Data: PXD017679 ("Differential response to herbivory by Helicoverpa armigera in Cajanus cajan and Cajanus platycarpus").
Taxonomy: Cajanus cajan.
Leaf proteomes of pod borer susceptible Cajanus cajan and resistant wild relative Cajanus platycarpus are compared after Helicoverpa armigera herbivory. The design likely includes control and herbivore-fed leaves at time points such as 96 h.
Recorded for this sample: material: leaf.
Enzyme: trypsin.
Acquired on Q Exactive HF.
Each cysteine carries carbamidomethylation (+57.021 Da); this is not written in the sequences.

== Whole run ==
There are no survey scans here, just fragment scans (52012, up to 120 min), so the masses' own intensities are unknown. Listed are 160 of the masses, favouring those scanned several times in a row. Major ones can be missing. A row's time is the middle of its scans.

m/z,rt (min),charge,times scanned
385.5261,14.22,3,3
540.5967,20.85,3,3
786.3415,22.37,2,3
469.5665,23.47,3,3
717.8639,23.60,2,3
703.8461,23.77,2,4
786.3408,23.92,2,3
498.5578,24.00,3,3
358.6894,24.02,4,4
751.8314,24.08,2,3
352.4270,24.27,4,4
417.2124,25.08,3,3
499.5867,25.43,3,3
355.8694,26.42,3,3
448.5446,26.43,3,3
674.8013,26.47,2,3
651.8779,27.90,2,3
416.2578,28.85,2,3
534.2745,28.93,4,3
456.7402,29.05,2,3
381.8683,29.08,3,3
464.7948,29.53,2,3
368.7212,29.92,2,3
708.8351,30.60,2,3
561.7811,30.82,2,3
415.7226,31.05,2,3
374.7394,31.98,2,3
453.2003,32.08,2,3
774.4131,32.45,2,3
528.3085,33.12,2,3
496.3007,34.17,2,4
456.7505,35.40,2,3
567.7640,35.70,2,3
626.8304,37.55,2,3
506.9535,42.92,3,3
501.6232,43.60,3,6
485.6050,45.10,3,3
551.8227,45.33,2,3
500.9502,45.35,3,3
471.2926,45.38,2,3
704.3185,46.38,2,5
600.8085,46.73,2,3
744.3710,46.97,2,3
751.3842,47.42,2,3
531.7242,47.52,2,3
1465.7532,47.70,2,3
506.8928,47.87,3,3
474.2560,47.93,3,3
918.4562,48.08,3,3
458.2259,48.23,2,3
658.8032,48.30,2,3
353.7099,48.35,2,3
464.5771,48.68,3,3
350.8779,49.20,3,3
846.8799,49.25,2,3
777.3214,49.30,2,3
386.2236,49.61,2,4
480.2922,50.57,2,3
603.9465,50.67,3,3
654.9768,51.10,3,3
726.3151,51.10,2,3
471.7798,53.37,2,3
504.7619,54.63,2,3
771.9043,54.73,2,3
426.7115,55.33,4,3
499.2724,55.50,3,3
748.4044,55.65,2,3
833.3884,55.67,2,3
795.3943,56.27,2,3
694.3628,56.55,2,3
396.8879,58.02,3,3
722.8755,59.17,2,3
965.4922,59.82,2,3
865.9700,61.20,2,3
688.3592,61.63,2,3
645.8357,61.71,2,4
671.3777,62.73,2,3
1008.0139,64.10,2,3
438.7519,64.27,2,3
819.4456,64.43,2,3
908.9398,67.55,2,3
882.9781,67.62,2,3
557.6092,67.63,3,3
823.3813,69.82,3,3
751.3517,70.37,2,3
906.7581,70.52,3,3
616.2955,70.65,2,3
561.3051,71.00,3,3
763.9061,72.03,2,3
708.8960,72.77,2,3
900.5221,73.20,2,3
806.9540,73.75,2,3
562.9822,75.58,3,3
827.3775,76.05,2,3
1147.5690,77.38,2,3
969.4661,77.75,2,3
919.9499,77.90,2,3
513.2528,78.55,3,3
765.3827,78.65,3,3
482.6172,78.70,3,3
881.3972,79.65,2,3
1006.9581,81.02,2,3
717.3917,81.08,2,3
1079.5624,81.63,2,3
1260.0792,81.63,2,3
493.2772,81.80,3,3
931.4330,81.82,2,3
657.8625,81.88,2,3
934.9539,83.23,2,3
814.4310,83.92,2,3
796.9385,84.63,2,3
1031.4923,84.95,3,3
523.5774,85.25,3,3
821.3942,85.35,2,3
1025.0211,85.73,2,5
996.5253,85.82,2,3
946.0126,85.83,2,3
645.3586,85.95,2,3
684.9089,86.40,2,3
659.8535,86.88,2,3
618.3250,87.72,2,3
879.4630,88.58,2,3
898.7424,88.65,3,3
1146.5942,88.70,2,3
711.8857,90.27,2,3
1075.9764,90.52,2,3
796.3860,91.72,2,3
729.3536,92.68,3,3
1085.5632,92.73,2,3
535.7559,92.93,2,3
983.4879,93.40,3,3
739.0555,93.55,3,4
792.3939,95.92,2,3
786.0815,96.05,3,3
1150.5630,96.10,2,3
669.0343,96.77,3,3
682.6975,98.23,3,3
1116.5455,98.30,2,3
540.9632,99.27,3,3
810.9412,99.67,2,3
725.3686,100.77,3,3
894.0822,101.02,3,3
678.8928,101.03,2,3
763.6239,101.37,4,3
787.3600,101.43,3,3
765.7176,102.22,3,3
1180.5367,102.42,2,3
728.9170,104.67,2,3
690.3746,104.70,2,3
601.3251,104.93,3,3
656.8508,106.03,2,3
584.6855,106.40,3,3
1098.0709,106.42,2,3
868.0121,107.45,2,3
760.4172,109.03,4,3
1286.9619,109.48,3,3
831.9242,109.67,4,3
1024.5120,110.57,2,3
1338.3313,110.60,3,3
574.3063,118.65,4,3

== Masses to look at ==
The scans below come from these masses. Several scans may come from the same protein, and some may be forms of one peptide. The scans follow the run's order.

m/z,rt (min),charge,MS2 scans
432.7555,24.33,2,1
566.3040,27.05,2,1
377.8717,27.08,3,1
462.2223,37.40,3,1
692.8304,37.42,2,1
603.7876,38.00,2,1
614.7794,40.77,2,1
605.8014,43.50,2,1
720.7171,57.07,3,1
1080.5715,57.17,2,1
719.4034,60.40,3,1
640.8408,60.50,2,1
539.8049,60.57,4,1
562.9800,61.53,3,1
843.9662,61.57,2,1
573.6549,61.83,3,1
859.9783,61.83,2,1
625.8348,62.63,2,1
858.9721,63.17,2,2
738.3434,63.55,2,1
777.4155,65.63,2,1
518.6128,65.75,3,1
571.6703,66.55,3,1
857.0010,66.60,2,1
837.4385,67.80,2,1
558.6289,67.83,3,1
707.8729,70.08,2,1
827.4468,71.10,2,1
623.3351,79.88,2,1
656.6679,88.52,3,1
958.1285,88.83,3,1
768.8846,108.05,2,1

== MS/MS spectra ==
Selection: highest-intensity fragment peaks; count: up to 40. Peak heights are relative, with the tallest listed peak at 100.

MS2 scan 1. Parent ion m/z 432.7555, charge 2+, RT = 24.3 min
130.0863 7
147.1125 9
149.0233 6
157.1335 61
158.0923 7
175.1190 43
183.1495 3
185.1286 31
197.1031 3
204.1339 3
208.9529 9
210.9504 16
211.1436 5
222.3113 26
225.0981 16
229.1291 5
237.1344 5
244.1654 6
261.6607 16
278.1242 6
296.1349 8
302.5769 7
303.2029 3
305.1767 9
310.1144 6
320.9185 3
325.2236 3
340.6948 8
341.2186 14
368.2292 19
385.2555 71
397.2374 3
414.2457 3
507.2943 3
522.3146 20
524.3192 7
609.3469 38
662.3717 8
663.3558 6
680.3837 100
Likeliest peptide: ALASHPLR
Assignment confidence: almost certain
Not ruled out: none found
From: 4-hydroxy-4-methyl-2-oxoglutarate aldolase (KK1_029835, A0A151S0X6)
Labelled peaks:
157.1335 → a2
158.0923 → y1-NH3
175.1190 → y1
183.1495 → internal-PL-CO
185.1286 → b2
197.1031 → internal-SH-CO
211.1436 → internal-PL
225.0981 → internal-SH
261.6607 → y4++
278.1242 → internal-ASH-H2O
296.1349 → internal-ASH
305.1767 → y5++
340.6948 → y6++
368.2292 → y3-NH3
385.2555 → y3
397.2374 → y7++
522.3146 → y4
609.3469 → y5
662.3717 → y6-H2O
663.3558 → y6-NH3
680.3837 → y6

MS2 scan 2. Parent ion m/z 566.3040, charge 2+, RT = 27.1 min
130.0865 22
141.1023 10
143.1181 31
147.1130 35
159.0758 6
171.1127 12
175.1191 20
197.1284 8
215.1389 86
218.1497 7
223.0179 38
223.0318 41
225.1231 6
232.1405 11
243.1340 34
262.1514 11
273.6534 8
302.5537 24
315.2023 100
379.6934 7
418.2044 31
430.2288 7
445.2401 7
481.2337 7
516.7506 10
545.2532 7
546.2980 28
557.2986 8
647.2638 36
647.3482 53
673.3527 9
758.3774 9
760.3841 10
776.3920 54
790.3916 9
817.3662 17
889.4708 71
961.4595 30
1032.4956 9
Likeliest peptide: EILETKGEGR
Assignment confidence: almost certain
Not ruled out: none found
From: 4-hydroxy-4-methyl-2-oxoglutarate aldolase (KK1_029835, A0A151S0X6)
Labelled peaks:
175.1191 → y1
215.1389 → a2
225.1231 → b2-H2O
232.1405 → y2
243.1340 → b2
273.6534 → y5++
379.6934 → y7-H2O++
418.2044 → y4
445.2401 → y8++
546.2980 → y5
557.2986 → parent-H2O++
647.3482 → y6
758.3774 → y7-H2O
776.3920 → y7
889.4708 → y8

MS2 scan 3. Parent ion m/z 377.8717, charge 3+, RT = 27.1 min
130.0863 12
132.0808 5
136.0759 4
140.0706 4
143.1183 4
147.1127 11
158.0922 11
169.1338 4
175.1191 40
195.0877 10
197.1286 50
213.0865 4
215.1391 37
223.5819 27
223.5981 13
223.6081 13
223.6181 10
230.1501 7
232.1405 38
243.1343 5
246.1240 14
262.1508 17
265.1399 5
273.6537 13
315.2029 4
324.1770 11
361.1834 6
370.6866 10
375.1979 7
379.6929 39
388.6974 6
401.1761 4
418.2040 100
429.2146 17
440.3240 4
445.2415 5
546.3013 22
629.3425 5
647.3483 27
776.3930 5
Same neutral mass as scan 2, in a different charge state and at about the same time. The peaks in common include scan 2's y1, y2, y4, y5, y5++, y6, y7 and y8++.
Likeliest peptide: EILETKGEGR
Assignment confidence: almost certain
Not ruled out: none found
From: 4-hydroxy-4-methyl-2-oxoglutarate aldolase (KK1_029835, A0A151S0X6)
Labelled peaks:
158.0922 → y1-NH3
175.1191 → y1
215.1391 → a2
230.1501 → internal-TK
232.1405 → y2
243.1343 → b2
265.1399 → y5-NH3++
273.6537 → y5++
324.1770 → y6++
361.1834 → y3
379.6929 → y7-H2O++
388.6974 → y7++
401.1761 → y4-NH3
418.2040 → y4
445.2415 → y8++
546.3013 → y5
629.3425 → y6-H2O
647.3483 → y6
776.3930 → y7

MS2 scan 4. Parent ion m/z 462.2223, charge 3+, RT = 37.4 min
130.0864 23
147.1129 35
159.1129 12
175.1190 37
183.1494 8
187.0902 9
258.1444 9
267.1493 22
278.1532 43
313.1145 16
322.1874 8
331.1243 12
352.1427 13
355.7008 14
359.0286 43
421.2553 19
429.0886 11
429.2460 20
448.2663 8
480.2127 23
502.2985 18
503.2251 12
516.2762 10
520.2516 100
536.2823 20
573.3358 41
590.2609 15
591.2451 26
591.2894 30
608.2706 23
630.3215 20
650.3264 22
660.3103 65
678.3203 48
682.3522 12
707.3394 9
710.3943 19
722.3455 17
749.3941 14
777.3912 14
Likeliest peptide: RFTDASVQSDMK
Assignment confidence: almost certain
Not ruled out: none found
From: a variant or close relative of Heat shock cognate 70 kDa protein (KK1_006766, A0A151U4E0)
Labelled peaks:
130.0864 → y1-NH3
147.1129 → y1
258.1444 → internal-ASV
278.1532 → y2
313.1145 → internal-QSD-H2O
331.1243 → internal-QSD
480.2127 → y4
503.2251 → b4-NH3
520.2516 → b4
590.2609 → y5-H2O
591.2451 → y5-NH3
591.2894 → b5
608.2706 → y5
650.3264 → a6
660.3103 → b6-H2O
678.3203 → b6
707.3394 → y6
749.3941 → a7
777.3912 → b7

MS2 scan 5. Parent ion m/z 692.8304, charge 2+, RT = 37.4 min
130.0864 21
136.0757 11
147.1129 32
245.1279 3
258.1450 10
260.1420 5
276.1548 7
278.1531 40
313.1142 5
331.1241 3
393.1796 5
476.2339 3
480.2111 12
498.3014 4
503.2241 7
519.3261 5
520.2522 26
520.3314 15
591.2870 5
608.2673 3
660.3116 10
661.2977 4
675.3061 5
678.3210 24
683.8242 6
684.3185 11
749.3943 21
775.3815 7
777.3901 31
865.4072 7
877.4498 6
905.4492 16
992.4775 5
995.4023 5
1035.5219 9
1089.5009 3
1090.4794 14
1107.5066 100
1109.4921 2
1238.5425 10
Same neutral mass as scan 4, at another charge and at about the same time. Recurring here: that scan's b4, b5, b6, b7, y1, y2, y4 and y5.
Likeliest peptide: RFTDASVQSDMK
Assignment confidence: almost certain
Not ruled out: none found
From: a variant or close relative of Heat shock cognate 70 kDa protein (KK1_006766, A0A151U4E0)
Labelled peaks:
130.0864 → y1-NH3
147.1129 → y1
258.1450 → internal-ASV
260.1420 → y2-H2O
278.1531 → y2
313.1142 → internal-QSD-H2O
331.1241 → internal-QSD
393.1796 → y3
480.2111 → y4
503.2241 → b4-NH3
520.2522 → b4
591.2870 → b5
608.2673 → y5
660.3116 → b6-H2O
661.2977 → b6-NH3
678.3210 → b6
683.8242 → parent-H2O++
684.3185 → parent-NH3++
749.3943 → a7
777.3901 → b7
865.4072 → y8
877.4498 → a8
905.4492 → b8
992.4775 → b9
1089.5009 → b10-H2O
1090.4794 → b10-NH3
1107.5066 → b10
1238.5425 → b11

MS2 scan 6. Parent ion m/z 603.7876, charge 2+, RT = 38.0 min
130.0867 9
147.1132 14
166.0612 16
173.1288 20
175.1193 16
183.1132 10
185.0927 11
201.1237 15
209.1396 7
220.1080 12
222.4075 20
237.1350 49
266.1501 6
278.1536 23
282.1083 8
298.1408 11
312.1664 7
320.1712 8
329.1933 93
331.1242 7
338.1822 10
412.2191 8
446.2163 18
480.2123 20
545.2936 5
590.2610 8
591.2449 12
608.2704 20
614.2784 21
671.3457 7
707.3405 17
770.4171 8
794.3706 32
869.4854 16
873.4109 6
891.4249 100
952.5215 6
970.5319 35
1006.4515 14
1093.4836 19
Likeliest peptide: ISDPSVQSDMK
Assignment confidence: almost certain
Not ruled out: none found
From: a variant or close relative of Heat shock cognate 70 kDa protein (KK1_006766, A0A151U4E0)
Labelled peaks:
130.0867 → y1-NH3
147.1132 → y1
173.1288 → a2
183.1132 → b2-H2O
185.0927 → internal-PS
201.1237 → b2
278.1536 → y2
298.1408 → b3-H2O
331.1242 → internal-QSD
412.2191 → internal-PSVQ
446.2163 → y8++
480.2123 → y4
590.2610 → y5-H2O
591.2449 → y5-NH3
608.2704 → y5
614.2784 → internal-PSVQSD
707.3405 → y6
794.3706 → y7
873.4109 → y8-H2O
891.4249 → y8
1006.4515 → y9
1093.4836 → y10
Likely also present: VHTVVLNDPGR, 2+, precursor 603.83. Ions: y1 175.1193, b2 237.1350, y3 329.1933, b3 338.1822, y6 671.3457, y7 770.4171, y8 869.4854, y9 970.5319

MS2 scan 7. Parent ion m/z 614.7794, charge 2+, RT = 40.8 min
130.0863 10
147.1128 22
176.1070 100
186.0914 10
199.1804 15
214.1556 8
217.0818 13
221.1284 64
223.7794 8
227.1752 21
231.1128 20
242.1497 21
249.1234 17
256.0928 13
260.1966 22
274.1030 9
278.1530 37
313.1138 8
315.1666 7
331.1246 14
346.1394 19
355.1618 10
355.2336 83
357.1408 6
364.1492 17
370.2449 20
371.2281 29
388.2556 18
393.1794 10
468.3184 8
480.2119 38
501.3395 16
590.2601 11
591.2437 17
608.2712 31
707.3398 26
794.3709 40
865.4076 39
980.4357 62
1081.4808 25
Relative to scan 4, this peptide measures about 156.10 Da lighter. The peaks in common include scan 4's y1, y2, y4, y5 and y6. Shifted by that mass: scan 4's b4 to 364.1492 (b3 here).
Likeliest peptide: FTDASVQSDMK
Assignment confidence: almost certain
Not ruled out: none found
From: a variant or close relative of Heat shock cognate 70 kDa protein (KK1_006766, A0A151U4E0)
Labelled peaks:
130.0863 → y1-NH3
147.1128 → y1
217.0818 → internal-TD
221.1284 → a2
231.1128 → b2-H2O
249.1234 → b2
256.0928 → internal-DAS-H2O
274.1030 → internal-DAS
278.1530 → y2
313.1138 → internal-QSD-H2O
315.1666 → internal-SVQ
331.1246 → internal-QSD
346.1394 → b3-H2O
364.1492 → b3
393.1794 → y3
480.2119 → y4
590.2601 → y5-H2O
591.2437 → y5-NH3
608.2712 → y5
707.3398 → y6
794.3709 → y7
865.4076 → y8
980.4357 → y9
1081.4808 → y10

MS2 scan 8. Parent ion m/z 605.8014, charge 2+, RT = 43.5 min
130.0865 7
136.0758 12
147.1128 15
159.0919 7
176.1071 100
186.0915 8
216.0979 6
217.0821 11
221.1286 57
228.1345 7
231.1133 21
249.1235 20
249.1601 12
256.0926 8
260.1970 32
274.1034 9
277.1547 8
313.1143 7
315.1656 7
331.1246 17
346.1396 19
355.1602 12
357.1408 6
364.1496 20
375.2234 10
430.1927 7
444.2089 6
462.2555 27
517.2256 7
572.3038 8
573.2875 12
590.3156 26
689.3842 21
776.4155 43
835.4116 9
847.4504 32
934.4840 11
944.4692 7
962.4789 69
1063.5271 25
Likeliest peptide: FTDASVQSDIK
Assignment confidence: almost certain
Not ruled out: none found
From: a variant or close relative of Heat shock cognate 70 kDa protein (KK1_006766, A0A151U4E0)
Labelled peaks:
130.0865 → y1-NH3
147.1128 → y1
216.0979 → internal-QS
217.0821 → internal-TD
221.1286 → a2
228.1345 → internal-VQ
231.1133 → b2-H2O
249.1235 → b2
256.0926 → internal-DAS-H2O
260.1970 → y2
274.1034 → internal-DAS
313.1143 → internal-QSD-H2O
315.1656 → internal-SVQ
331.1246 → internal-QSD
346.1396 → b3-H2O
364.1496 → b3
375.2234 → y3
430.1927 → internal-VQSD
444.2089 → internal-QSDI
462.2555 → y4
572.3038 → y5-H2O
573.2875 → y5-NH3
590.3156 → y5
689.3842 → y6
776.4155 → y7
847.4504 → y8
944.4692 → y9-H2O
962.4789 → y9
1063.5271 → y10

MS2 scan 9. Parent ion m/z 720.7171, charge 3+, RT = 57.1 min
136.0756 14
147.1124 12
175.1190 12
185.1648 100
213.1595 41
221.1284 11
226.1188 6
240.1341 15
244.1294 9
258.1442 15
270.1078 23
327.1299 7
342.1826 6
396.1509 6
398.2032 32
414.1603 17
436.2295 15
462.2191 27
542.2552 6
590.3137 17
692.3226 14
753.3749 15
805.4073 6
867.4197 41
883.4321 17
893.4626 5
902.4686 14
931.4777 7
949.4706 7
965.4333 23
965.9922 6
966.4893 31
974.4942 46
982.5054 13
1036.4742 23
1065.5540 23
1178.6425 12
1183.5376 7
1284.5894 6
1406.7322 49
Likeliest peptide: VISGPGDKPMIVVNYKGEEK
Assignment confidence: almost certain
Not ruled out: none found
From: a variant or close relative of Heat shock cognate 70 kDa protein (KK1_006766, A0A151U4E0)
Labelled peaks:
136.0756 → Y immonium
147.1124 → y1
185.1648 → a2
213.1595 → b2
244.1294 → internal-DK
258.1442 → y2-H2O
270.1078 → internal-PGD
327.1299 → internal-GPGD
342.1826 → internal-PMI
398.2032 → internal-PGDK
462.2191 → y4
590.3137 → y5
753.3749 → y6
867.4197 → y7
893.4626 → y16-H2O++
902.4686 → y16++
949.4706 → y8-NH3
966.4893 → y8
974.4942 → y18++
982.5054 → b10
1065.5540 → y9
1178.6425 → y10
1406.7322 → y12

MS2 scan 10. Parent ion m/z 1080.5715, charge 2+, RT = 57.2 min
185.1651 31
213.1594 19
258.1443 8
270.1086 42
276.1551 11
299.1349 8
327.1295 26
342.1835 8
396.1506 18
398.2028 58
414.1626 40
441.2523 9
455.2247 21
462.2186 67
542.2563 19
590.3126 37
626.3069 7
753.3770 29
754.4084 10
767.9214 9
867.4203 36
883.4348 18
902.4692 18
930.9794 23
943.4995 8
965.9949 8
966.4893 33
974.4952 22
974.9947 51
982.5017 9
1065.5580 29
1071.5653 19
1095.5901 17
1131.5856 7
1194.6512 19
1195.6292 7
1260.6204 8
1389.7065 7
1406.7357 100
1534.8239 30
The same neutral mass as scan 9, at another charge and at about the same time. Shared peaks include scan 9's y5, y6, y7, y8, y9, y12, y16++ and y18++.
Likeliest peptide: VISGPGDKPMIVVNYKGEEK
Assignment confidence: almost certain
Not ruled out: none found
From: a variant or close relative of Heat shock cognate 70 kDa protein (KK1_006766, A0A151U4E0)
Labelled peaks:
185.1651 → a2
213.1594 → b2
258.1443 → y2-H2O
270.1086 → internal-PGD
276.1551 → y2
299.1349 → internal-SGPG
327.1295 → internal-GPGD
342.1835 → internal-PMI
398.2028 → internal-PGDK
441.2523 → internal-PMIV
462.2186 → y4
590.3126 → y5
753.3770 → y6
754.4084 → b8
767.9214 → y13++
867.4203 → y7
902.4692 → y16++
930.9794 → y17++
966.4893 → y8
974.4952 → y18++
974.9947 → y18++ isotope
982.5017 → b10
1065.5580 → y9
1071.5653 → parent-H2O++
1095.5901 → b11
1194.6512 → b12
1389.7065 → y12-NH3
1406.7357 → y12
1534.8239 → y13

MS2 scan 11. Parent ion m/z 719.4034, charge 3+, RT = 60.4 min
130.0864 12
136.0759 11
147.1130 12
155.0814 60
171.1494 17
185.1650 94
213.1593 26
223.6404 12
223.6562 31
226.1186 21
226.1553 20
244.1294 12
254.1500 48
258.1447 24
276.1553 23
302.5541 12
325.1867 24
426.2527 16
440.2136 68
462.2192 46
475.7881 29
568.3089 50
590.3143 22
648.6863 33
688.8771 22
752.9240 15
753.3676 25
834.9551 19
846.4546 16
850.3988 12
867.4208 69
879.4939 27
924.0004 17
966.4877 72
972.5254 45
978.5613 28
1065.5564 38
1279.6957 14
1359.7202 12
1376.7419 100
Likeliest peptide: VIPGVADKPTIVVNYKGEEK
Assignment confidence: almost certain
Not ruled out: none found
From: a variant or close relative of Heat shock cognate 70 kDa protein (KK1_006766, A0A151U4E0)
Labelled peaks:
130.0864 → y1-NH3
136.0759 → Y immonium
147.1130 → y1
155.0814 → internal-PG
185.1650 → a2
213.1593 → b2
226.1553 → internal-KP
244.1294 → internal-DK
254.1500 → internal-PGV
258.1447 → y2-H2O
276.1553 → y2
325.1867 → internal-PGVA
440.2136 → internal-PGVAD
462.2192 → y4
568.3089 → internal-PGVADK
590.3143 → y5
648.6863 → y18+++
688.8771 → y12++
752.9240 → y13++
850.3988 → y7-NH3
867.4208 → y7
924.0004 → y17++
966.4877 → y8
972.5254 → y18++
978.5613 → b10
1065.5564 → y9
1279.6957 → y11
1359.7202 → y12-NH3
1376.7419 → y12

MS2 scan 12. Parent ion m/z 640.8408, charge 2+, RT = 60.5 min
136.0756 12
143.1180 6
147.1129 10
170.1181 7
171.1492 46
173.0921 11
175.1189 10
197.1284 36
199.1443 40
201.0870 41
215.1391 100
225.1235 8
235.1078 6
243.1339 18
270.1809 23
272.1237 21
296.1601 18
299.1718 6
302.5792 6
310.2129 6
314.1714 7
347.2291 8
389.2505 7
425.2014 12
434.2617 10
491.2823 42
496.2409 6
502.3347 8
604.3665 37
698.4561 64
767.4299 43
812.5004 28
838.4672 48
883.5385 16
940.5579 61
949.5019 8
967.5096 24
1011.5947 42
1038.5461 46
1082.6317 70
Likeliest peptide: EIAEAYLGSTVK
Assignment confidence: almost certain
Not ruled out: none found
From: a variant or close relative of Heat shock cognate 70 kDa protein (KK1_006766, A0A151U4E0)
Labelled peaks:
136.0756 → Y immonium
147.1129 → y1
173.0921 → internal-AE-CO
201.0870 → internal-AE
215.1391 → a2
225.1235 → b2-H2O
235.1078 → internal-AY
243.1339 → b2
272.1237 → internal-AEA
296.1601 → b3-H2O
314.1714 → b3
347.2291 → y3
425.2014 → b4-H2O
434.2617 → y4
491.2823 → y5
496.2409 → b5-H2O
604.3665 → y6
767.4299 → y7
838.4672 → y8
949.5019 → y9-H2O
967.5096 → y9
1038.5461 → y10
Likely also present: VVAAGANPVLITR, 2+, precursor 640.89. Ions: y1 175.1189, b2 199.1443, b3 270.1809, y3 389.2505, y4 502.3347, y6 698.4561, y7 812.5004, y8 883.5385, y9 940.5579, y10 1011.5947, y11 1082.6317

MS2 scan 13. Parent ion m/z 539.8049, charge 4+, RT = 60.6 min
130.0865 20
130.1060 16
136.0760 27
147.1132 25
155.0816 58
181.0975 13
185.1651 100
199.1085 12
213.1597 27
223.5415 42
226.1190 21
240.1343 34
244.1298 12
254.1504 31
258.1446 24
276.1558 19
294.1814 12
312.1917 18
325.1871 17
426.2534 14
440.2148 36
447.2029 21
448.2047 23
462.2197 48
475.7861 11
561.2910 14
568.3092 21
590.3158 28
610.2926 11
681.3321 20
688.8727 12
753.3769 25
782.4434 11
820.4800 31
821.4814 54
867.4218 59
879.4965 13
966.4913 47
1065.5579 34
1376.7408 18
Same neutral mass as scan 11, at another charge and at about the same time. Shared peaks include scan 11's y2, y4, y5, y7, y8, y9, y12 and y12++.
Likeliest peptide: VIPGVADKPTIVVNYKGEEK
Assignment confidence: almost certain
Not ruled out: none found
From: a variant or close relative of Heat shock cognate 70 kDa protein (KK1_006766, A0A151U4E0)
Labelled peaks:
130.0865 → y1-NH3
136.0760 → Y immonium
147.1132 → y1
155.0816 → internal-PG
181.0975 → internal-PT-H2O
185.1651 → a2
199.1085 → internal-PT
213.1597 → b2
244.1298 → internal-DK
254.1504 → internal-PGV
258.1446 → y2-H2O
276.1558 → y2
294.1814 → internal-PTI-H2O
312.1917 → internal-PTI
325.1871 → internal-PGVA
440.2148 → internal-PGVAD
462.2197 → y4
568.3092 → internal-PGVADK
590.3158 → y5
688.8727 → y12++
753.3769 → y6
867.4218 → y7
966.4913 → y8
1065.5579 → y9
1376.7408 → y12

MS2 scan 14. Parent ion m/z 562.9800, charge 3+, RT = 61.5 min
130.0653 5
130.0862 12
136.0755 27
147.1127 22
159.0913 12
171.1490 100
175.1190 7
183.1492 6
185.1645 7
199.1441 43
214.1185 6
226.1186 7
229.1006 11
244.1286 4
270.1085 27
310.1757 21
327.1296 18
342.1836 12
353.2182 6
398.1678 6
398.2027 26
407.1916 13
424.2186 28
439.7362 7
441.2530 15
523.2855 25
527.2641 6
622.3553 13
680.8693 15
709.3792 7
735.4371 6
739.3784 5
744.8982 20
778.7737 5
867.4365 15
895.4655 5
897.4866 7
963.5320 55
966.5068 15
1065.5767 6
Likeliest peptide: VVAGPGDKPMIVVNYK
Assignment confidence: almost certain
Not ruled out: none found
From: a variant or close relative of Heat shock cognate 70 kDa protein (KK1_006766, A0A151U4E0)
Labelled peaks:
130.0862 → y1-NH3
136.0755 → Y immonium
147.1127 → y1
171.1490 → a2
199.1441 → b2
214.1185 → internal-VN
226.1186 → internal-AGP
229.1006 → internal-PM
244.1286 → internal-DK
270.1085 → internal-PGD
310.1757 → y2
327.1296 → internal-GPGD
342.1836 → internal-PMI
398.2027 → internal-PGDK
407.1916 → y3-NH3
424.2186 → y3
441.2530 → internal-PMIV
523.2855 → y4
622.3553 → y5
680.8693 → y12++
709.3792 → y13++
735.4371 → y6
744.8982 → y14++
963.5320 → y8
1065.5767 → b11

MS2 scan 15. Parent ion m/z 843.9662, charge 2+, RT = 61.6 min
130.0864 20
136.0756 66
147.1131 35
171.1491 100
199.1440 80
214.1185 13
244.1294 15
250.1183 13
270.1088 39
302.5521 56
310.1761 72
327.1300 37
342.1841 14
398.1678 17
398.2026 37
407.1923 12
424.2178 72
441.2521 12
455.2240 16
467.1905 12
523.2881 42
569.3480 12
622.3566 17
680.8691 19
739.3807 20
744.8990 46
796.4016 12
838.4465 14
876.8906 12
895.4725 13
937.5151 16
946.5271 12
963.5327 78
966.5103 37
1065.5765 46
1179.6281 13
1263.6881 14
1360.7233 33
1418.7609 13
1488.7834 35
Same neutral mass as scan 14, in a different charge state and at about the same time. Shared peaks include scan 14's y1, y2, y3, y4, y5, y8, y12++ and y14++.
Likeliest peptide: VVAGPGDKPMIVVNYK
Assignment confidence: almost certain
Not ruled out: none found
From: a variant or close relative of Heat shock cognate 70 kDa protein (KK1_006766, A0A151U4E0)
Labelled peaks:
130.0864 → y1-NH3
136.0756 → Y immonium
147.1131 → y1
171.1491 → a2
199.1440 → b2
214.1185 → internal-VN
244.1294 → internal-DK
270.1088 → internal-PGD
310.1761 → y2
327.1300 → internal-GPGD
342.1841 → internal-PMI
398.2026 → internal-PGDK
407.1923 → y3-NH3
424.2178 → y3
441.2521 → internal-PMIV
523.2881 → y4
622.3566 → y5
680.8691 → y12++
744.8990 → y14++
963.5327 → y8
1065.5765 → b11
1360.7233 → y12
1488.7834 → y14

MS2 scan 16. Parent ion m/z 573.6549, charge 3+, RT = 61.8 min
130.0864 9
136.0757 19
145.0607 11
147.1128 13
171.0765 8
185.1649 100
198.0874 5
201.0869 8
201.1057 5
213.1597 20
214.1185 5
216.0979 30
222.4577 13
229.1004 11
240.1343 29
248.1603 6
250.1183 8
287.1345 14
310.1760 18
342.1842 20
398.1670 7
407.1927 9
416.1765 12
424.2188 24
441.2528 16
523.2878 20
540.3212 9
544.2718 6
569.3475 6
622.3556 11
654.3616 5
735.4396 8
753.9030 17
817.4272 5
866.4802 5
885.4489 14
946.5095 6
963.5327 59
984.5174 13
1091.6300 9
Likeliest peptide: VISGAAEKPMIVVNYK
Assignment confidence: almost certain
Not ruled out: none found
From: a variant or close relative of Heat shock cognate 70 kDa protein (KK1_006766, A0A151U4E0)
Labelled peaks:
130.0864 → y1-NH3
136.0757 → Y immonium
145.0607 → internal-SG
147.1128 → y1
185.1649 → a2
198.0874 → internal-SGA-H2O
201.0869 → internal-AE
201.1057 → internal-PM-CO
213.1597 → b2
214.1185 → internal-VN
216.0979 → internal-SGA
229.1004 → internal-PM
287.1345 → internal-SGAA
310.1760 → y2
342.1842 → internal-PMI
407.1927 → y3-NH3
424.2188 → y3
441.2528 → internal-PMIV
523.2878 → y4
540.3212 → internal-PMIVV
622.3556 → y5
654.3616 → internal-PMIVVN
735.4396 → y6
753.9030 → y14++
866.4802 → y7
946.5095 → y8-NH3
963.5327 → y8
984.5174 → b10
1091.6300 → y9

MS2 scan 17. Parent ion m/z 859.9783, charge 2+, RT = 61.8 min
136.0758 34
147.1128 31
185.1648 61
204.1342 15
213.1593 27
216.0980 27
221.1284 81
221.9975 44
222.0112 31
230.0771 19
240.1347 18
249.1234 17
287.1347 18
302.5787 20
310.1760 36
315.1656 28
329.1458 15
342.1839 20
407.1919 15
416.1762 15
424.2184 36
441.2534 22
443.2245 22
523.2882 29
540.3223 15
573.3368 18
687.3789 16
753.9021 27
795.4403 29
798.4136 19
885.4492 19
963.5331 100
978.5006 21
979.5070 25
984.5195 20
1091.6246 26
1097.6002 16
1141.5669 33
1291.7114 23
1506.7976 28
Same neutral mass as scan 16, in a different charge state and at about the same time. Shared peaks include that scan's b10, y1, y2, y3, y4, y8, y9 and y14++.
Likeliest peptide: VISGAAEKPMIVVNYK
Assignment confidence: almost certain
Not ruled out: none found
From: a variant or close relative of Heat shock cognate 70 kDa protein (KK1_006766, A0A151U4E0)
Labelled peaks:
136.0758 → Y immonium
147.1128 → y1
185.1648 → a2
213.1593 → b2
216.0980 → internal-SGA
287.1347 → internal-SGAA
310.1760 → y2
329.1458 → internal-GAAE
342.1839 → internal-PMI
407.1919 → y3-NH3
424.2184 → y3
441.2534 → internal-PMIV
523.2882 → y4
540.3223 → internal-PMIVV
753.9021 → y14++
963.5331 → y8
984.5195 → b10
1091.6246 → y9
1097.6002 → b11
1291.7114 → y11
1506.7976 → y14
Likely also present: TFDNVYYQNLQQGK, 2+, precursor 859.41. Ions: y2 204.1342, b2 249.1234, y5 573.3368, y6 687.3789, y8 978.5006, y9 1141.5669

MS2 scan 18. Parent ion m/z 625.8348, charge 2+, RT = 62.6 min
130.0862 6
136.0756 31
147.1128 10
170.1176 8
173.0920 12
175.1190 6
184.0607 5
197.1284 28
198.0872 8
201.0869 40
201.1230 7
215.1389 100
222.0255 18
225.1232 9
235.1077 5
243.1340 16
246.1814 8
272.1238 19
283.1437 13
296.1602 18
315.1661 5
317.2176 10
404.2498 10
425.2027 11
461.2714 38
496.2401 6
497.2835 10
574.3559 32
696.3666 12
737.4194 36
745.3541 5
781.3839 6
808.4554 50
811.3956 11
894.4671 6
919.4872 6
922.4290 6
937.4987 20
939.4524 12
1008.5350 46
Likeliest peptide: EIAEAYLGSAVK
Assignment confidence: almost certain
Not ruled out: none found
From: a variant or close relative of Heat shock cognate 70 kDa protein (KK1_006766, A0A151U4E0)
Labelled peaks:
130.0862 → y1-NH3
136.0756 → Y immonium
147.1128 → y1
173.0920 → internal-AE-CO
201.0869 → internal-AE
215.1389 → a2
225.1232 → b2-H2O
235.1077 → internal-AY
243.1340 → b2
246.1814 → y2
272.1238 → internal-AEA
296.1602 → b3-H2O
315.1661 → internal-GSAV
317.2176 → y3
404.2498 → y4
425.2027 → b4-H2O
461.2714 → y5
496.2401 → b5-H2O
574.3559 → y6
737.4194 → y7
808.4554 → y8
919.4872 → y9-H2O
937.4987 → y9
1008.5350 → y10

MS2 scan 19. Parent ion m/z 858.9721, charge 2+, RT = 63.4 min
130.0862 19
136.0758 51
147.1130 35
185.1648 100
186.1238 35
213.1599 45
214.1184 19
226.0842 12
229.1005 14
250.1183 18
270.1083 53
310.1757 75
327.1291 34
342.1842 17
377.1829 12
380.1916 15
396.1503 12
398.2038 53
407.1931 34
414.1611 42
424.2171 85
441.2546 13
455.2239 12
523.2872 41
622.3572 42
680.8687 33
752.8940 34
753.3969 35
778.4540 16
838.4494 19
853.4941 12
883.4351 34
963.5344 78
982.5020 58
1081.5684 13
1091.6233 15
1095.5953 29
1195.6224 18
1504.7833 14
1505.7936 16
Relative to scan 10, the neutral mass is about 443.20 Da lighter. The peaks in common include scan 10's b2, b10 and b11. Shifted by that mass: scan 10's y5 to 147.1130 (y1 here), y6 to 310.1757 (y2 here), y7 to 424.2171 (y3 here), y8 to 523.2872 (y4 here), y9 to 622.3572 (y5 here).
Likeliest peptide: VISGPGDKPMIVVNYK
Assignment confidence: almost certain
Not ruled out: none found
From: a variant or close relative of Heat shock cognate 70 kDa protein (KK1_006766, A0A151U4E0)
Labelled peaks:
130.0862 → y1-NH3
136.0758 → Y immonium
147.1130 → y1
185.1648 → a2
186.1238 → internal-VN-CO
213.1599 → b2
214.1184 → internal-VN
229.1005 → internal-PM
270.1083 → internal-PGD
310.1757 → y2
327.1291 → internal-GPGD
342.1842 → internal-PMI
377.1829 → internal-VNY
398.2038 → internal-PGDK
407.1931 → y3-NH3
424.2171 → y3
441.2546 → internal-PMIV
523.2872 → y4
622.3572 → y5
680.8687 → y12++
752.8940 → y14++
753.3969 → y14++ isotope
963.5344 → y8
982.5020 → b10
1091.6233 → y9
1095.5953 → b11
1504.7833 → y14
1505.7936 → y14 isotope

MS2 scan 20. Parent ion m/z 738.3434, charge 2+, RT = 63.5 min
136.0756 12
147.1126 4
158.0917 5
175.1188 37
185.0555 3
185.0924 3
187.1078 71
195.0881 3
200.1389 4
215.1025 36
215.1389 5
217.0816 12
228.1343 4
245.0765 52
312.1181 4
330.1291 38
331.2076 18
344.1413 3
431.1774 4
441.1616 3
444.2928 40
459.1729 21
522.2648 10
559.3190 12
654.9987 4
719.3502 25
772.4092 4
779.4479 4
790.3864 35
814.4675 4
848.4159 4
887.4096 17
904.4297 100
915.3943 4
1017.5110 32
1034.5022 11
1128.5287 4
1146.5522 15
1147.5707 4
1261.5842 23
Likeliest peptide: DVDEINACDIGVR
Assignment confidence: almost certain
Not ruled out: none found
From: 4-hydroxy-4-methyl-2-oxoglutarate aldolase (KK1_029835, A0A151S0X6)
Labelled peaks:
158.0917 → y1-NH3
175.1188 → y1
187.1078 → a2
200.1389 → internal-IN-CO
215.1025 → b2
217.0816 → internal-DE-CO
228.1343 → internal-IN
245.0765 → internal-DE
312.1181 → b3-H2O
330.1291 → b3
331.2076 → y3
431.1774 → a4
441.1616 → b4-H2O
444.2928 → y4
459.1729 → b4
559.3190 → y5
719.3502 → y6
790.3864 → y7
887.4096 → y8-NH3
904.4297 → y8
1017.5110 → y9
1146.5522 → y10
1261.5842 → y11

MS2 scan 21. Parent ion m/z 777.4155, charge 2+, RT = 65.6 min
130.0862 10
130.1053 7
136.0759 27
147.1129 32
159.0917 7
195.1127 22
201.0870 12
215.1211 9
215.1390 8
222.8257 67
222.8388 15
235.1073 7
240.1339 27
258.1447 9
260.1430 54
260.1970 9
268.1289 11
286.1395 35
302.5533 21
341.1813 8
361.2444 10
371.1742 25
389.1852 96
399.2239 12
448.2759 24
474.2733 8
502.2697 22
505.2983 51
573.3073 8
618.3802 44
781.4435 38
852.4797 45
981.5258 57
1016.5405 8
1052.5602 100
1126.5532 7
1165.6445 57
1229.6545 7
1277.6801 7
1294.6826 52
Likeliest peptide: MKEIAEAYLGSTIK
Assignment confidence: almost certain
Not ruled out: none found
From: a variant or close relative of Heat shock cognate 70 kDa protein (KK1_006766, A0A151U4E0)
Labelled peaks:
130.0862 → y1-NH3
136.0759 → Y immonium
147.1129 → y1
201.0870 → internal-AE
215.1390 → internal-TI
235.1073 → internal-AY
240.1339 → internal-KE-H2O
258.1447 → internal-KE
260.1430 → b2
260.1970 → y2
361.2444 → y3
371.1742 → b3-H2O
389.1852 → b3
448.2759 → y4
474.2733 → a4
502.2697 → b4
505.2983 → y5
573.3073 → b5
618.3802 → y6
781.4435 → y7
852.4797 → y8
981.5258 → y9
1052.5602 → y10
1165.6445 → y11
1294.6826 → y12

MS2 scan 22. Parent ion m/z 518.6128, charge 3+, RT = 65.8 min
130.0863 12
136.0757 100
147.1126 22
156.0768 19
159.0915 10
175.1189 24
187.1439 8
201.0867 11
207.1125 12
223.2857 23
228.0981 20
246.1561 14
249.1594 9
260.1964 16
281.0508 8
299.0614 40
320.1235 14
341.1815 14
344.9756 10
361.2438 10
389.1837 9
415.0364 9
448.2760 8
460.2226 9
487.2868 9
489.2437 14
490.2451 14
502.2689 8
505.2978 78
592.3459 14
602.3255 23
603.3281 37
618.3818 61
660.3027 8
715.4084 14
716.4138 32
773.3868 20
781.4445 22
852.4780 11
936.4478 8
The same neutral mass as scan 21, in a different charge state and at about the same time. Shared peaks include that scan's y1, y2, y3, y4, y5, y6, y7 and y8.
Likeliest peptide: MKEIAEAYLGSTIK
Assignment confidence: almost certain
Not ruled out: none found
From: a variant or close relative of Heat shock cognate 70 kDa protein (KK1_006766, A0A151U4E0)
Labelled peaks:
130.0863 → y1-NH3
136.0757 → Y immonium
147.1126 → y1
201.0867 → internal-AE
260.1964 → y2
361.2438 → y3
389.1837 → b3
448.2760 → y4
487.2868 → y5-H2O
502.2689 → b4
505.2978 → y5
618.3818 → y6
773.3868 → b7
781.4445 → y7
852.4780 → y8
936.4478 → b8
Likely also present: DGFLLNEAR, 2+, precursor 517.77. Ions: y1 175.1189, y2 246.1561, b3 320.1235, y4 489.2437, y5 602.3255, y6 715.4084

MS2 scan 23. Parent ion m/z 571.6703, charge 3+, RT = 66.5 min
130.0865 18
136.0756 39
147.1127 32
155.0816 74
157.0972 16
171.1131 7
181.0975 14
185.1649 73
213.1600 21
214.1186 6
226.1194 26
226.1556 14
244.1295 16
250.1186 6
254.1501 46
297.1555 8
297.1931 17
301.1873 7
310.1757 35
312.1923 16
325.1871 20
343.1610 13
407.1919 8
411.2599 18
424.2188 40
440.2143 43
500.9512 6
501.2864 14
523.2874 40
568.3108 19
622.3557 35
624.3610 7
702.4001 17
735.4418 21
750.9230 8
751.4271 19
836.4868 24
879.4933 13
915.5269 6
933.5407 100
Relative to scan 11, the neutral mass is about 443.20 Da lighter. Shared peaks include that scan's b2 and y1. Moved by the same mass: scan 11's y7 to 424.2188 (y3 here), y8 to 523.2874 (y4 here), y9 to 622.3557 (y5 here), y11 to 836.4868 (y7 here), y12 to 933.5407 (y8 here).
Likeliest peptide: VIPGVADKPTIVVNYK
Assignment confidence: almost certain
Not ruled out: none found
From: a variant or close relative of Heat shock cognate 70 kDa protein (KK1_006766, A0A151U4E0)
Labelled peaks:
130.0865 → y1-NH3
136.0756 → Y immonium
147.1127 → y1
155.0816 → internal-PG
157.0972 → internal-GV
171.1131 → internal-VA
185.1649 → a2
213.1600 → b2
214.1186 → internal-VN
226.1556 → internal-KP
244.1295 → internal-DK
254.1501 → internal-PGV
310.1757 → y2
312.1923 → internal-PTI
325.1871 → internal-PGVA
343.1610 → internal-GVAD
407.1919 → y3-NH3
411.2599 → internal-PTIV
424.2188 → y3
440.2143 → internal-PGVAD
500.9512 → y14+++
523.2874 → y4
568.3108 → internal-PGVADK
622.3557 → y5
702.4001 → y13++
735.4418 → y6
750.9230 → y14++
836.4868 → y7
915.5269 → y8-H2O
933.5407 → y8

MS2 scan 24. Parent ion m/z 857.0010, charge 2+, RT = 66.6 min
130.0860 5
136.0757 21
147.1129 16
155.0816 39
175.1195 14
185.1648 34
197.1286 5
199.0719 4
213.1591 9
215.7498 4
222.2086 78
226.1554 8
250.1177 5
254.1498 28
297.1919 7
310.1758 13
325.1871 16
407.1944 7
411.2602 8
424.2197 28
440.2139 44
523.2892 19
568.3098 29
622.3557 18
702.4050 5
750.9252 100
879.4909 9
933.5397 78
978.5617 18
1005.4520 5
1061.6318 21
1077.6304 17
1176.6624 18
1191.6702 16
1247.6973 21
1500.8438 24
The same neutral mass as scan 23, at another charge and at about the same time. Shared peaks include that scan's b2, y1, y2, y3, y4, y5, y8 and y14++.
Likeliest peptide: VIPGVADKPTIVVNYK
Assignment confidence: almost certain
Not ruled out: none found
From: a variant or close relative of Heat shock cognate 70 kDa protein (KK1_006766, A0A151U4E0)
Labelled peaks:
130.0860 → y1-NH3
136.0757 → Y immonium
147.1129 → y1
155.0816 → internal-PG
185.1648 → a2
213.1591 → b2
226.1554 → internal-KP
254.1498 → internal-PGV
310.1758 → y2
325.1871 → internal-PGVA
407.1944 → y3-NH3
411.2602 → internal-PTIV
424.2197 → y3
440.2139 → internal-PGVAD
523.2892 → y4
568.3098 → internal-PGVADK
622.3557 → y5
750.9252 → y14++
933.5397 → y8
978.5617 → b10
1061.6318 → y9
1176.6624 → y10
1247.6973 → y11
1500.8438 → y14

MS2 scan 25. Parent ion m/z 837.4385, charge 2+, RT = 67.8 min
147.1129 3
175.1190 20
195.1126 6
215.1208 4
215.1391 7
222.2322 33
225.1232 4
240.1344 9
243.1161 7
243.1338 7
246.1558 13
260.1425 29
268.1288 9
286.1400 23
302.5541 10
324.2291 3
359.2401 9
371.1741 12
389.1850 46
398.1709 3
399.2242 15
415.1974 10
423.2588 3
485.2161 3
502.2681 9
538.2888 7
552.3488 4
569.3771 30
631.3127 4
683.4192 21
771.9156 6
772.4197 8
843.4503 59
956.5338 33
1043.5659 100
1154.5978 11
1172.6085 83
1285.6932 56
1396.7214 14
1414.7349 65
Likeliest peptide: MKELESICNPIIAR
Assignment confidence: almost certain
Not ruled out: none found
From: a variant or close relative of Heat shock cognate 70 kDa protein (KK1_006766, A0A151U4E0)
Labelled peaks:
175.1190 → y1
215.1391 → internal-EL-CO
225.1232 → internal-EL-H2O
243.1161 → b2-NH3
243.1338 → internal-EL
246.1558 → y2
260.1425 → b2
324.2291 → internal-PII
359.2401 → y3
371.1741 → b3-H2O
389.1850 → b3
485.2161 → internal-ICNP
502.2681 → b4
552.3488 → y5-NH3
569.3771 → y5
631.3127 → b5
683.4192 → y6
771.9156 → y13++
772.4197 → y13++ isotope
843.4503 → y7
956.5338 → y8
1043.5659 → y9
1154.5978 → y10-H2O
1172.6085 → y10
1285.6932 → y11
1396.7214 → y12-H2O
1414.7349 → y12

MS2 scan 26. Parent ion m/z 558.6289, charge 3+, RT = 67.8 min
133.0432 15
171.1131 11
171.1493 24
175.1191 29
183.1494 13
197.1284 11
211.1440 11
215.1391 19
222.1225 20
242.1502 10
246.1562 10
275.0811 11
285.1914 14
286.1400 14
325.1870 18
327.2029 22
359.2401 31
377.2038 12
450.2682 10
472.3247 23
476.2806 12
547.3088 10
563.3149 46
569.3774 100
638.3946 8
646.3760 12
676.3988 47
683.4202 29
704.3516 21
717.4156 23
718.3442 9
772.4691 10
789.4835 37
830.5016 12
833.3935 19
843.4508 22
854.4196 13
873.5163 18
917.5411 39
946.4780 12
Same neutral mass as scan 25, in a different charge state and at about the same time. Recurring here: that scan's y1, y2, y3, y5, y6 and y7.
Likeliest peptide: MKELESICNPIIAR
Assignment confidence: almost certain
Not ruled out: none found
From: a variant or close relative of Heat shock cognate 70 kDa protein (KK1_006766, A0A151U4E0)
Labelled peaks:
133.0432 → C(cam) immonium
175.1191 → y1
246.1562 → y2
285.1914 → y5++
325.1870 → internal-NPI
359.2401 → y3
472.3247 → y4
569.3774 → y5
683.4202 → y6
718.3442 → b6
843.4508 → y7
Likely also present: VVQLISSTLR, 2+, precursor 558.34. Ions: b3 327.2029, y4 476.2806, y5 563.3149, y6 676.3988, y7 789.4835, y8 917.5411

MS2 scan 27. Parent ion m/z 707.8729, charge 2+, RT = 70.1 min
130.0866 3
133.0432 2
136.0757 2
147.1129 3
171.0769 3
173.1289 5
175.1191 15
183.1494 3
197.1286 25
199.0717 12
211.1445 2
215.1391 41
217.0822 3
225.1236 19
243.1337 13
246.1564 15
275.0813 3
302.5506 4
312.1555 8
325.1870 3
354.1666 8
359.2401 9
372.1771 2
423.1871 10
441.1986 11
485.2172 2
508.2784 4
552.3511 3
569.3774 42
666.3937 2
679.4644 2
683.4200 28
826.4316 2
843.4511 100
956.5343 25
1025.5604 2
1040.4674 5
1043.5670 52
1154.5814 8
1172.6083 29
Compared with scan 25, this peptide measures about 259.13 Da lighter. The peaks in common include scan 25's y2, y3, y5, y6, y7, y8, y9 and y10. Shifted by that mass: scan 25's b4 to 243.1337 (b2 here), b5 to 372.1771 (b3 here).
Likeliest peptide: ELESICNPIIAR
Assignment confidence: almost certain
Not ruled out: none found
From: a variant or close relative of Heat shock cognate 70 kDa protein (KK1_006766, A0A151U4E0)
Labelled peaks:
133.0432 → C(cam) immonium
175.1191 → y1
183.1494 → internal-PI-CO
199.0717 → internal-ES-H2O
211.1445 → internal-PI
215.1391 → a2
217.0822 → internal-ES
225.1236 → b2-H2O
243.1337 → b2
246.1564 → y2
275.0813 → internal-CN
325.1870 → internal-NPI
354.1666 → b3-H2O
359.2401 → y3
372.1771 → b3
441.1986 → b4-H2O
485.2172 → internal-ICNP
552.3511 → y5-NH3
569.3774 → y5
666.3937 → y6-NH3
683.4200 → y6
826.4316 → y7-NH3
843.4511 → y7
956.5343 → y8
1025.5604 → y9-H2O
1043.5670 → y9
1172.6083 → y10

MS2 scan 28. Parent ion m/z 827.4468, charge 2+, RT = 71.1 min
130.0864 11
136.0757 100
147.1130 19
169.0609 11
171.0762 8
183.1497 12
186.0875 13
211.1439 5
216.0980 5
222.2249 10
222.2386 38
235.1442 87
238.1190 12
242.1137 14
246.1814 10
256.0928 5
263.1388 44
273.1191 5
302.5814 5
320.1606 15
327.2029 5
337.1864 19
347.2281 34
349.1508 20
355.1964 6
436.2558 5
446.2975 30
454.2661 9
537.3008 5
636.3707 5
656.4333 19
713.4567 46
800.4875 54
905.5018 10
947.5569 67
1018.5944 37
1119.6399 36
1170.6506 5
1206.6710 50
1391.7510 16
Likeliest peptide: VYGQSTAFSGPIVTVK
Assignment confidence: almost certain
Not ruled out: none found
From: 4-hydroxy-4-methyl-2-oxoglutarate aldolase (KK1_029835, A0A151S0X6)
Labelled peaks:
130.0864 → y1-NH3
136.0757 → Y immonium
147.1130 → y1
183.1497 → internal-PI-CO
186.0875 → internal-GQ
211.1439 → internal-PI
216.0980 → internal-QS
235.1442 → a2
242.1137 → internal-SGP
246.1814 → y2
263.1388 → b2
273.1191 → internal-GQS
320.1606 → b3
347.2281 → y3
349.1508 → internal-YGQ
355.1964 → internal-SGPI
446.2975 → y4
656.4333 → y6
713.4567 → y7
800.4875 → y8
947.5569 → y9
1018.5944 → y10
1119.6399 → y11
1206.6710 → y12
1391.7510 → y14

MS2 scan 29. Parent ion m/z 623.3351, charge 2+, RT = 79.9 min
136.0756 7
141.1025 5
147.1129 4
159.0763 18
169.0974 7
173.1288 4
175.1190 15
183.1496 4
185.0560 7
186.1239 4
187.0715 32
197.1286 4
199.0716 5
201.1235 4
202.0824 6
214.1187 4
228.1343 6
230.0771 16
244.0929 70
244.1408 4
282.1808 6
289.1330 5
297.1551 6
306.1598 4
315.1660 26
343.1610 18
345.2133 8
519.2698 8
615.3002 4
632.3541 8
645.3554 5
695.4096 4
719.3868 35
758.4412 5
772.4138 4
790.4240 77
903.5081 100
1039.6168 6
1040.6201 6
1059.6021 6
Likeliest peptide: DAGVIASLNVMR
Assignment confidence: almost certain
Not ruled out: none found
From: a variant or close relative of Heat shock cognate 70 kDa protein (KK1_006766, A0A151U4E0)
Labelled peaks:
159.0763 → a2
173.1288 → internal-SL-CO
175.1190 → y1
186.1239 → internal-NV-CO
187.0715 → b2
201.1235 → internal-SL
214.1187 → internal-NV
228.1343 → internal-LN
244.0929 → b3
289.1330 → y2-NH3
306.1598 → y2
315.1660 → a4
343.1610 → b4
519.2698 → y4
632.3541 → y5
719.3868 → y6
772.4138 → y7-H2O
790.4240 → y7
903.5081 → y8
1059.6021 → y10

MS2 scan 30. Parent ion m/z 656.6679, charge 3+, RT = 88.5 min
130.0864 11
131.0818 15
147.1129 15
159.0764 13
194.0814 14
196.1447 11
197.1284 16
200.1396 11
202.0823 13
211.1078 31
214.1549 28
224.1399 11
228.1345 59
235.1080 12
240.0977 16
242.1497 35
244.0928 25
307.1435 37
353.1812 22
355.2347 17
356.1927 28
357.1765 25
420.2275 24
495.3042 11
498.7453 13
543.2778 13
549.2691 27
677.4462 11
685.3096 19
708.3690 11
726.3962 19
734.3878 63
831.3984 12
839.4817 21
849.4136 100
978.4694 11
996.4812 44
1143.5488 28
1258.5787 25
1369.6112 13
Likeliest peptide: VQQLLKDM[+15.9949]FSVNELCK
Assignment confidence: almost certain
Not ruled out: none found
From: a variant or close relative of Heat shock cognate 70 kDa protein (KK1_006766, A0A151U4E0)
Labelled peaks:
130.0864 → y1-NH3
147.1129 → y1
200.1396 → a2
211.1078 → b2-NH3
214.1549 → internal-QL-CO
228.1345 → b2
235.1080 → internal-FS
242.1497 → internal-QL
244.0928 → internal-NE
307.1435 → y2
355.2347 → internal-QLL
356.1927 → b3
357.1765 → internal-NEL
420.2275 → y3
498.7453 → y8++
549.2691 → y4
685.3096 → y11-NH3++
831.3984 → y7-H2O
849.4136 → y7
978.4694 → y8-H2O
996.4812 → y8
1369.6112 → y11-NH3

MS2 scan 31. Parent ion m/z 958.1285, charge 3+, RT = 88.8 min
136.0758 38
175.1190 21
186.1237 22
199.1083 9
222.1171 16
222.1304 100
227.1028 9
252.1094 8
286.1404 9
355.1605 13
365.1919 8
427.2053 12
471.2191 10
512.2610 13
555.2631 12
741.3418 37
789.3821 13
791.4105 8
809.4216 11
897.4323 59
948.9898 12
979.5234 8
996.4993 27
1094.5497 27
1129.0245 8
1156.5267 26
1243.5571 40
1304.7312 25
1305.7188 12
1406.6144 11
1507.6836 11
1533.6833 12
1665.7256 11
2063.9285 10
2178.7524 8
Likeliest peptide: [+42.0106]-AGKGDGPAIGIDLGTTYSCVGVWQHDR
Assignment confidence: almost certain
Not ruled out: none found
From: a variant or close relative of Heat shock cognate 70 kDa protein (KK1_006766, A0A151U4E0)
Labelled peaks:
136.0758 → Y immonium
175.1190 → y1
186.1237 → internal-GK
286.1404 → internal-GID
427.2053 → y3
471.2191 → b5
555.2631 → y4
741.3418 → y5
791.4105 → b9-H2O
809.4216 → b9
897.4323 → y7
979.5234 → b11
996.4993 → y8
1094.5497 → b12
1156.5267 → y9
1243.5571 → y10
1406.6144 → y11
1507.6836 → y12
1665.7256 → y14
2063.9285 → y18

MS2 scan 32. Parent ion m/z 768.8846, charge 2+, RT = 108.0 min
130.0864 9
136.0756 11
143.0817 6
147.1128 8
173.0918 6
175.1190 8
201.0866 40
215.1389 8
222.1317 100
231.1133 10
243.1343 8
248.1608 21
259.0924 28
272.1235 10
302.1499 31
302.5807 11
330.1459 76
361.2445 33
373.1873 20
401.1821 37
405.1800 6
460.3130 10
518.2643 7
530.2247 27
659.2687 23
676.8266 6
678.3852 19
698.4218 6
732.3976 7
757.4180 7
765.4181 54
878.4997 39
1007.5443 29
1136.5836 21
Likeliest peptide: [-17.0265]-QFAAEEISSMVLTK
Assignment confidence: almost certain
Not ruled out: none found
From: a variant or close relative of Heat shock cognate 70 kDa protein (KK1_006766, A0A151U4E0)
Labelled peaks:
130.0864 → y1-NH3
143.0817 → internal-AA
147.1128 → y1
173.0918 → internal-AE-CO
201.0866 → internal-AE
215.1389 → internal-LT
231.1133 → a2
243.1343 → internal-EI
248.1608 → y2
259.0924 → internal-EE
272.1235 → internal-AAE
302.1499 → a3
330.1459 → b3
361.2445 → y3
373.1873 → a4
401.1821 → b4
405.1800 → internal-SSMV
460.3130 → y4
530.2247 → b5
659.2687 → b6
678.3852 → y6
765.4181 → y7
878.4997 → y8
1007.5443 → y9
1136.5836 → y10

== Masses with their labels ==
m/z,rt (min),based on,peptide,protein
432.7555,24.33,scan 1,ALASHPLR,4-hydroxy-4-methyl-2-oxoglutarate aldolase (A0A151S0X6)
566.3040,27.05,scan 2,EILETKGEGR,4-hydroxy-4-methyl-2-oxoglutarate aldolase (A0A151S0X6)
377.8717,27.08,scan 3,EILETKGEGR,4-hydroxy-4-methyl-2-oxoglutarate aldolase (A0A151S0X6)
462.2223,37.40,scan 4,RFTDASVQSDMK,a variant or close relative of Heat shock cognate 70 kDa protein (A0A151U4E0)
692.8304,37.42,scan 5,RFTDASVQSDMK,a variant or close relative of Heat shock cognate 70 kDa protein (A0A151U4E0)
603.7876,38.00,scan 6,ISDPSVQSDMK,a variant or close relative of Heat shock cognate 70 kDa protein (A0A151U4E0)
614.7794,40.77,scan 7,FTDASVQSDMK,a variant or close relative of Heat shock cognate 70 kDa protein (A0A151U4E0)
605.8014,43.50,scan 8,FTDASVQSDIK,a variant or close relative of Heat shock cognate 70 kDa protein (A0A151U4E0)
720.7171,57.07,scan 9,VISGPGDKPMIVVNYKGEEK,a variant or close relative of Heat shock cognate 70 kDa protein (A0A151U4E0)
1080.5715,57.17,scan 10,VISGPGDKPMIVVNYKGEEK,a variant or close relative of Heat shock cognate 70 kDa protein (A0A151U4E0)
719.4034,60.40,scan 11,VIPGVADKPTIVVNYKGEEK,a variant or close relative of Heat shock cognate 70 kDa protein (A0A151U4E0)
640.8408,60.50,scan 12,EIAEAYLGSTVK,a variant or close relative of Heat shock cognate 70 kDa protein (A0A151U4E0)
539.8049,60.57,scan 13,VIPGVADKPTIVVNYKGEEK,a variant or close relative of Heat shock cognate 70 kDa protein (A0A151U4E0)
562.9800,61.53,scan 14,VVAGPGDKPMIVVNYK,a variant or close relative of Heat shock cognate 70 kDa protein (A0A151U4E0)
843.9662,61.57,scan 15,VVAGPGDKPMIVVNYK,a variant or close relative of Heat shock cognate 70 kDa protein (A0A151U4E0)
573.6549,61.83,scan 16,VISGAAEKPMIVVNYK,a variant or close relative of Heat shock cognate 70 kDa protein (A0A151U4E0)
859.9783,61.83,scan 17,VISGAAEKPMIVVNYK,a variant or close relative of Heat shock cognate 70 kDa protein (A0A151U4E0)
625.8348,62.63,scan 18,EIAEAYLGSAVK,a variant or close relative of Heat shock cognate 70 kDa protein (A0A151U4E0)
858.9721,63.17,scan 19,VISGPGDKPMIVVNYK,a variant or close relative of Heat shock cognate 70 kDa protein (A0A151U4E0)
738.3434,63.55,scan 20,DVDEINACDIGVR,4-hydroxy-4-methyl-2-oxoglutarate aldolase (A0A151S0X6)
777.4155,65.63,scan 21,MKEIAEAYLGSTIK,a variant or close relative of Heat shock cognate 70 kDa protein (A0A151U4E0)
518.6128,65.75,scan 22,MKEIAEAYLGSTIK,a variant or close relative of Heat shock cognate 70 kDa protein (A0A151U4E0)
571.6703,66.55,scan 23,VIPGVADKPTIVVNYK,a variant or close relative of Heat shock cognate 70 kDa protein (A0A151U4E0)
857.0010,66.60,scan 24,VIPGVADKPTIVVNYK,a variant or close relative of Heat shock cognate 70 kDa protein (A0A151U4E0)
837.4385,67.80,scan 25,MKELESICNPIIAR,a variant or close relative of Heat shock cognate 70 kDa protein (A0A151U4E0)
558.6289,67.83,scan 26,MKELESICNPIIAR,a variant or close relative of Heat shock cognate 70 kDa protein (A0A151U4E0)
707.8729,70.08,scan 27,ELESICNPIIAR,a variant or close relative of Heat shock cognate 70 kDa protein (A0A151U4E0)
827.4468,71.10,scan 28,VYGQSTAFSGPIVTVK,4-hydroxy-4-methyl-2-oxoglutarate aldolase (A0A151S0X6)
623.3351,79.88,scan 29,DAGVIASLNVMR,a variant or close relative of Heat shock cognate 70 kDa protein (A0A151U4E0)
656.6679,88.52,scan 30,VQQLLKDM[+15.9949]FSVNELCK,a variant or close relative of Heat shock cognate 70 kDa protein (A0A151U4E0)
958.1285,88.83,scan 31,[+42.0106]-AGKGDGPAIGIDLGTTYSCVGVWQHDR,a variant or close relative of Heat shock cognate 70 kDa protein (A0A151U4E0)
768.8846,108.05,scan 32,[-17.0265]-QFAAEEISSMVLTK,a variant or close relative of Heat shock cognate 70 kDa protein (A0A151U4E0)

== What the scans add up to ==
- Scans 1, 2, 3, 20 and 28: 4 peptides of 4-hydroxy-4-methyl-2-oxoglutarate aldolase (KK1_029835, A0A151S0X6). These scans cover residues 31-46, 56-65 and 104-124 of its 166 residues.
- Scans 4, 5, 6, 7, 8, 9, 10, 11, 12, 13, 14, 15, 16, 17, 18, 19, 21, 22, 23, 24, 25, 26, 27, 29, 30, 31 and 32: 19 peptides of Heat shock cognate 70 kDa protein (KK1_006766, A0A151U4E0) or of its close relatives.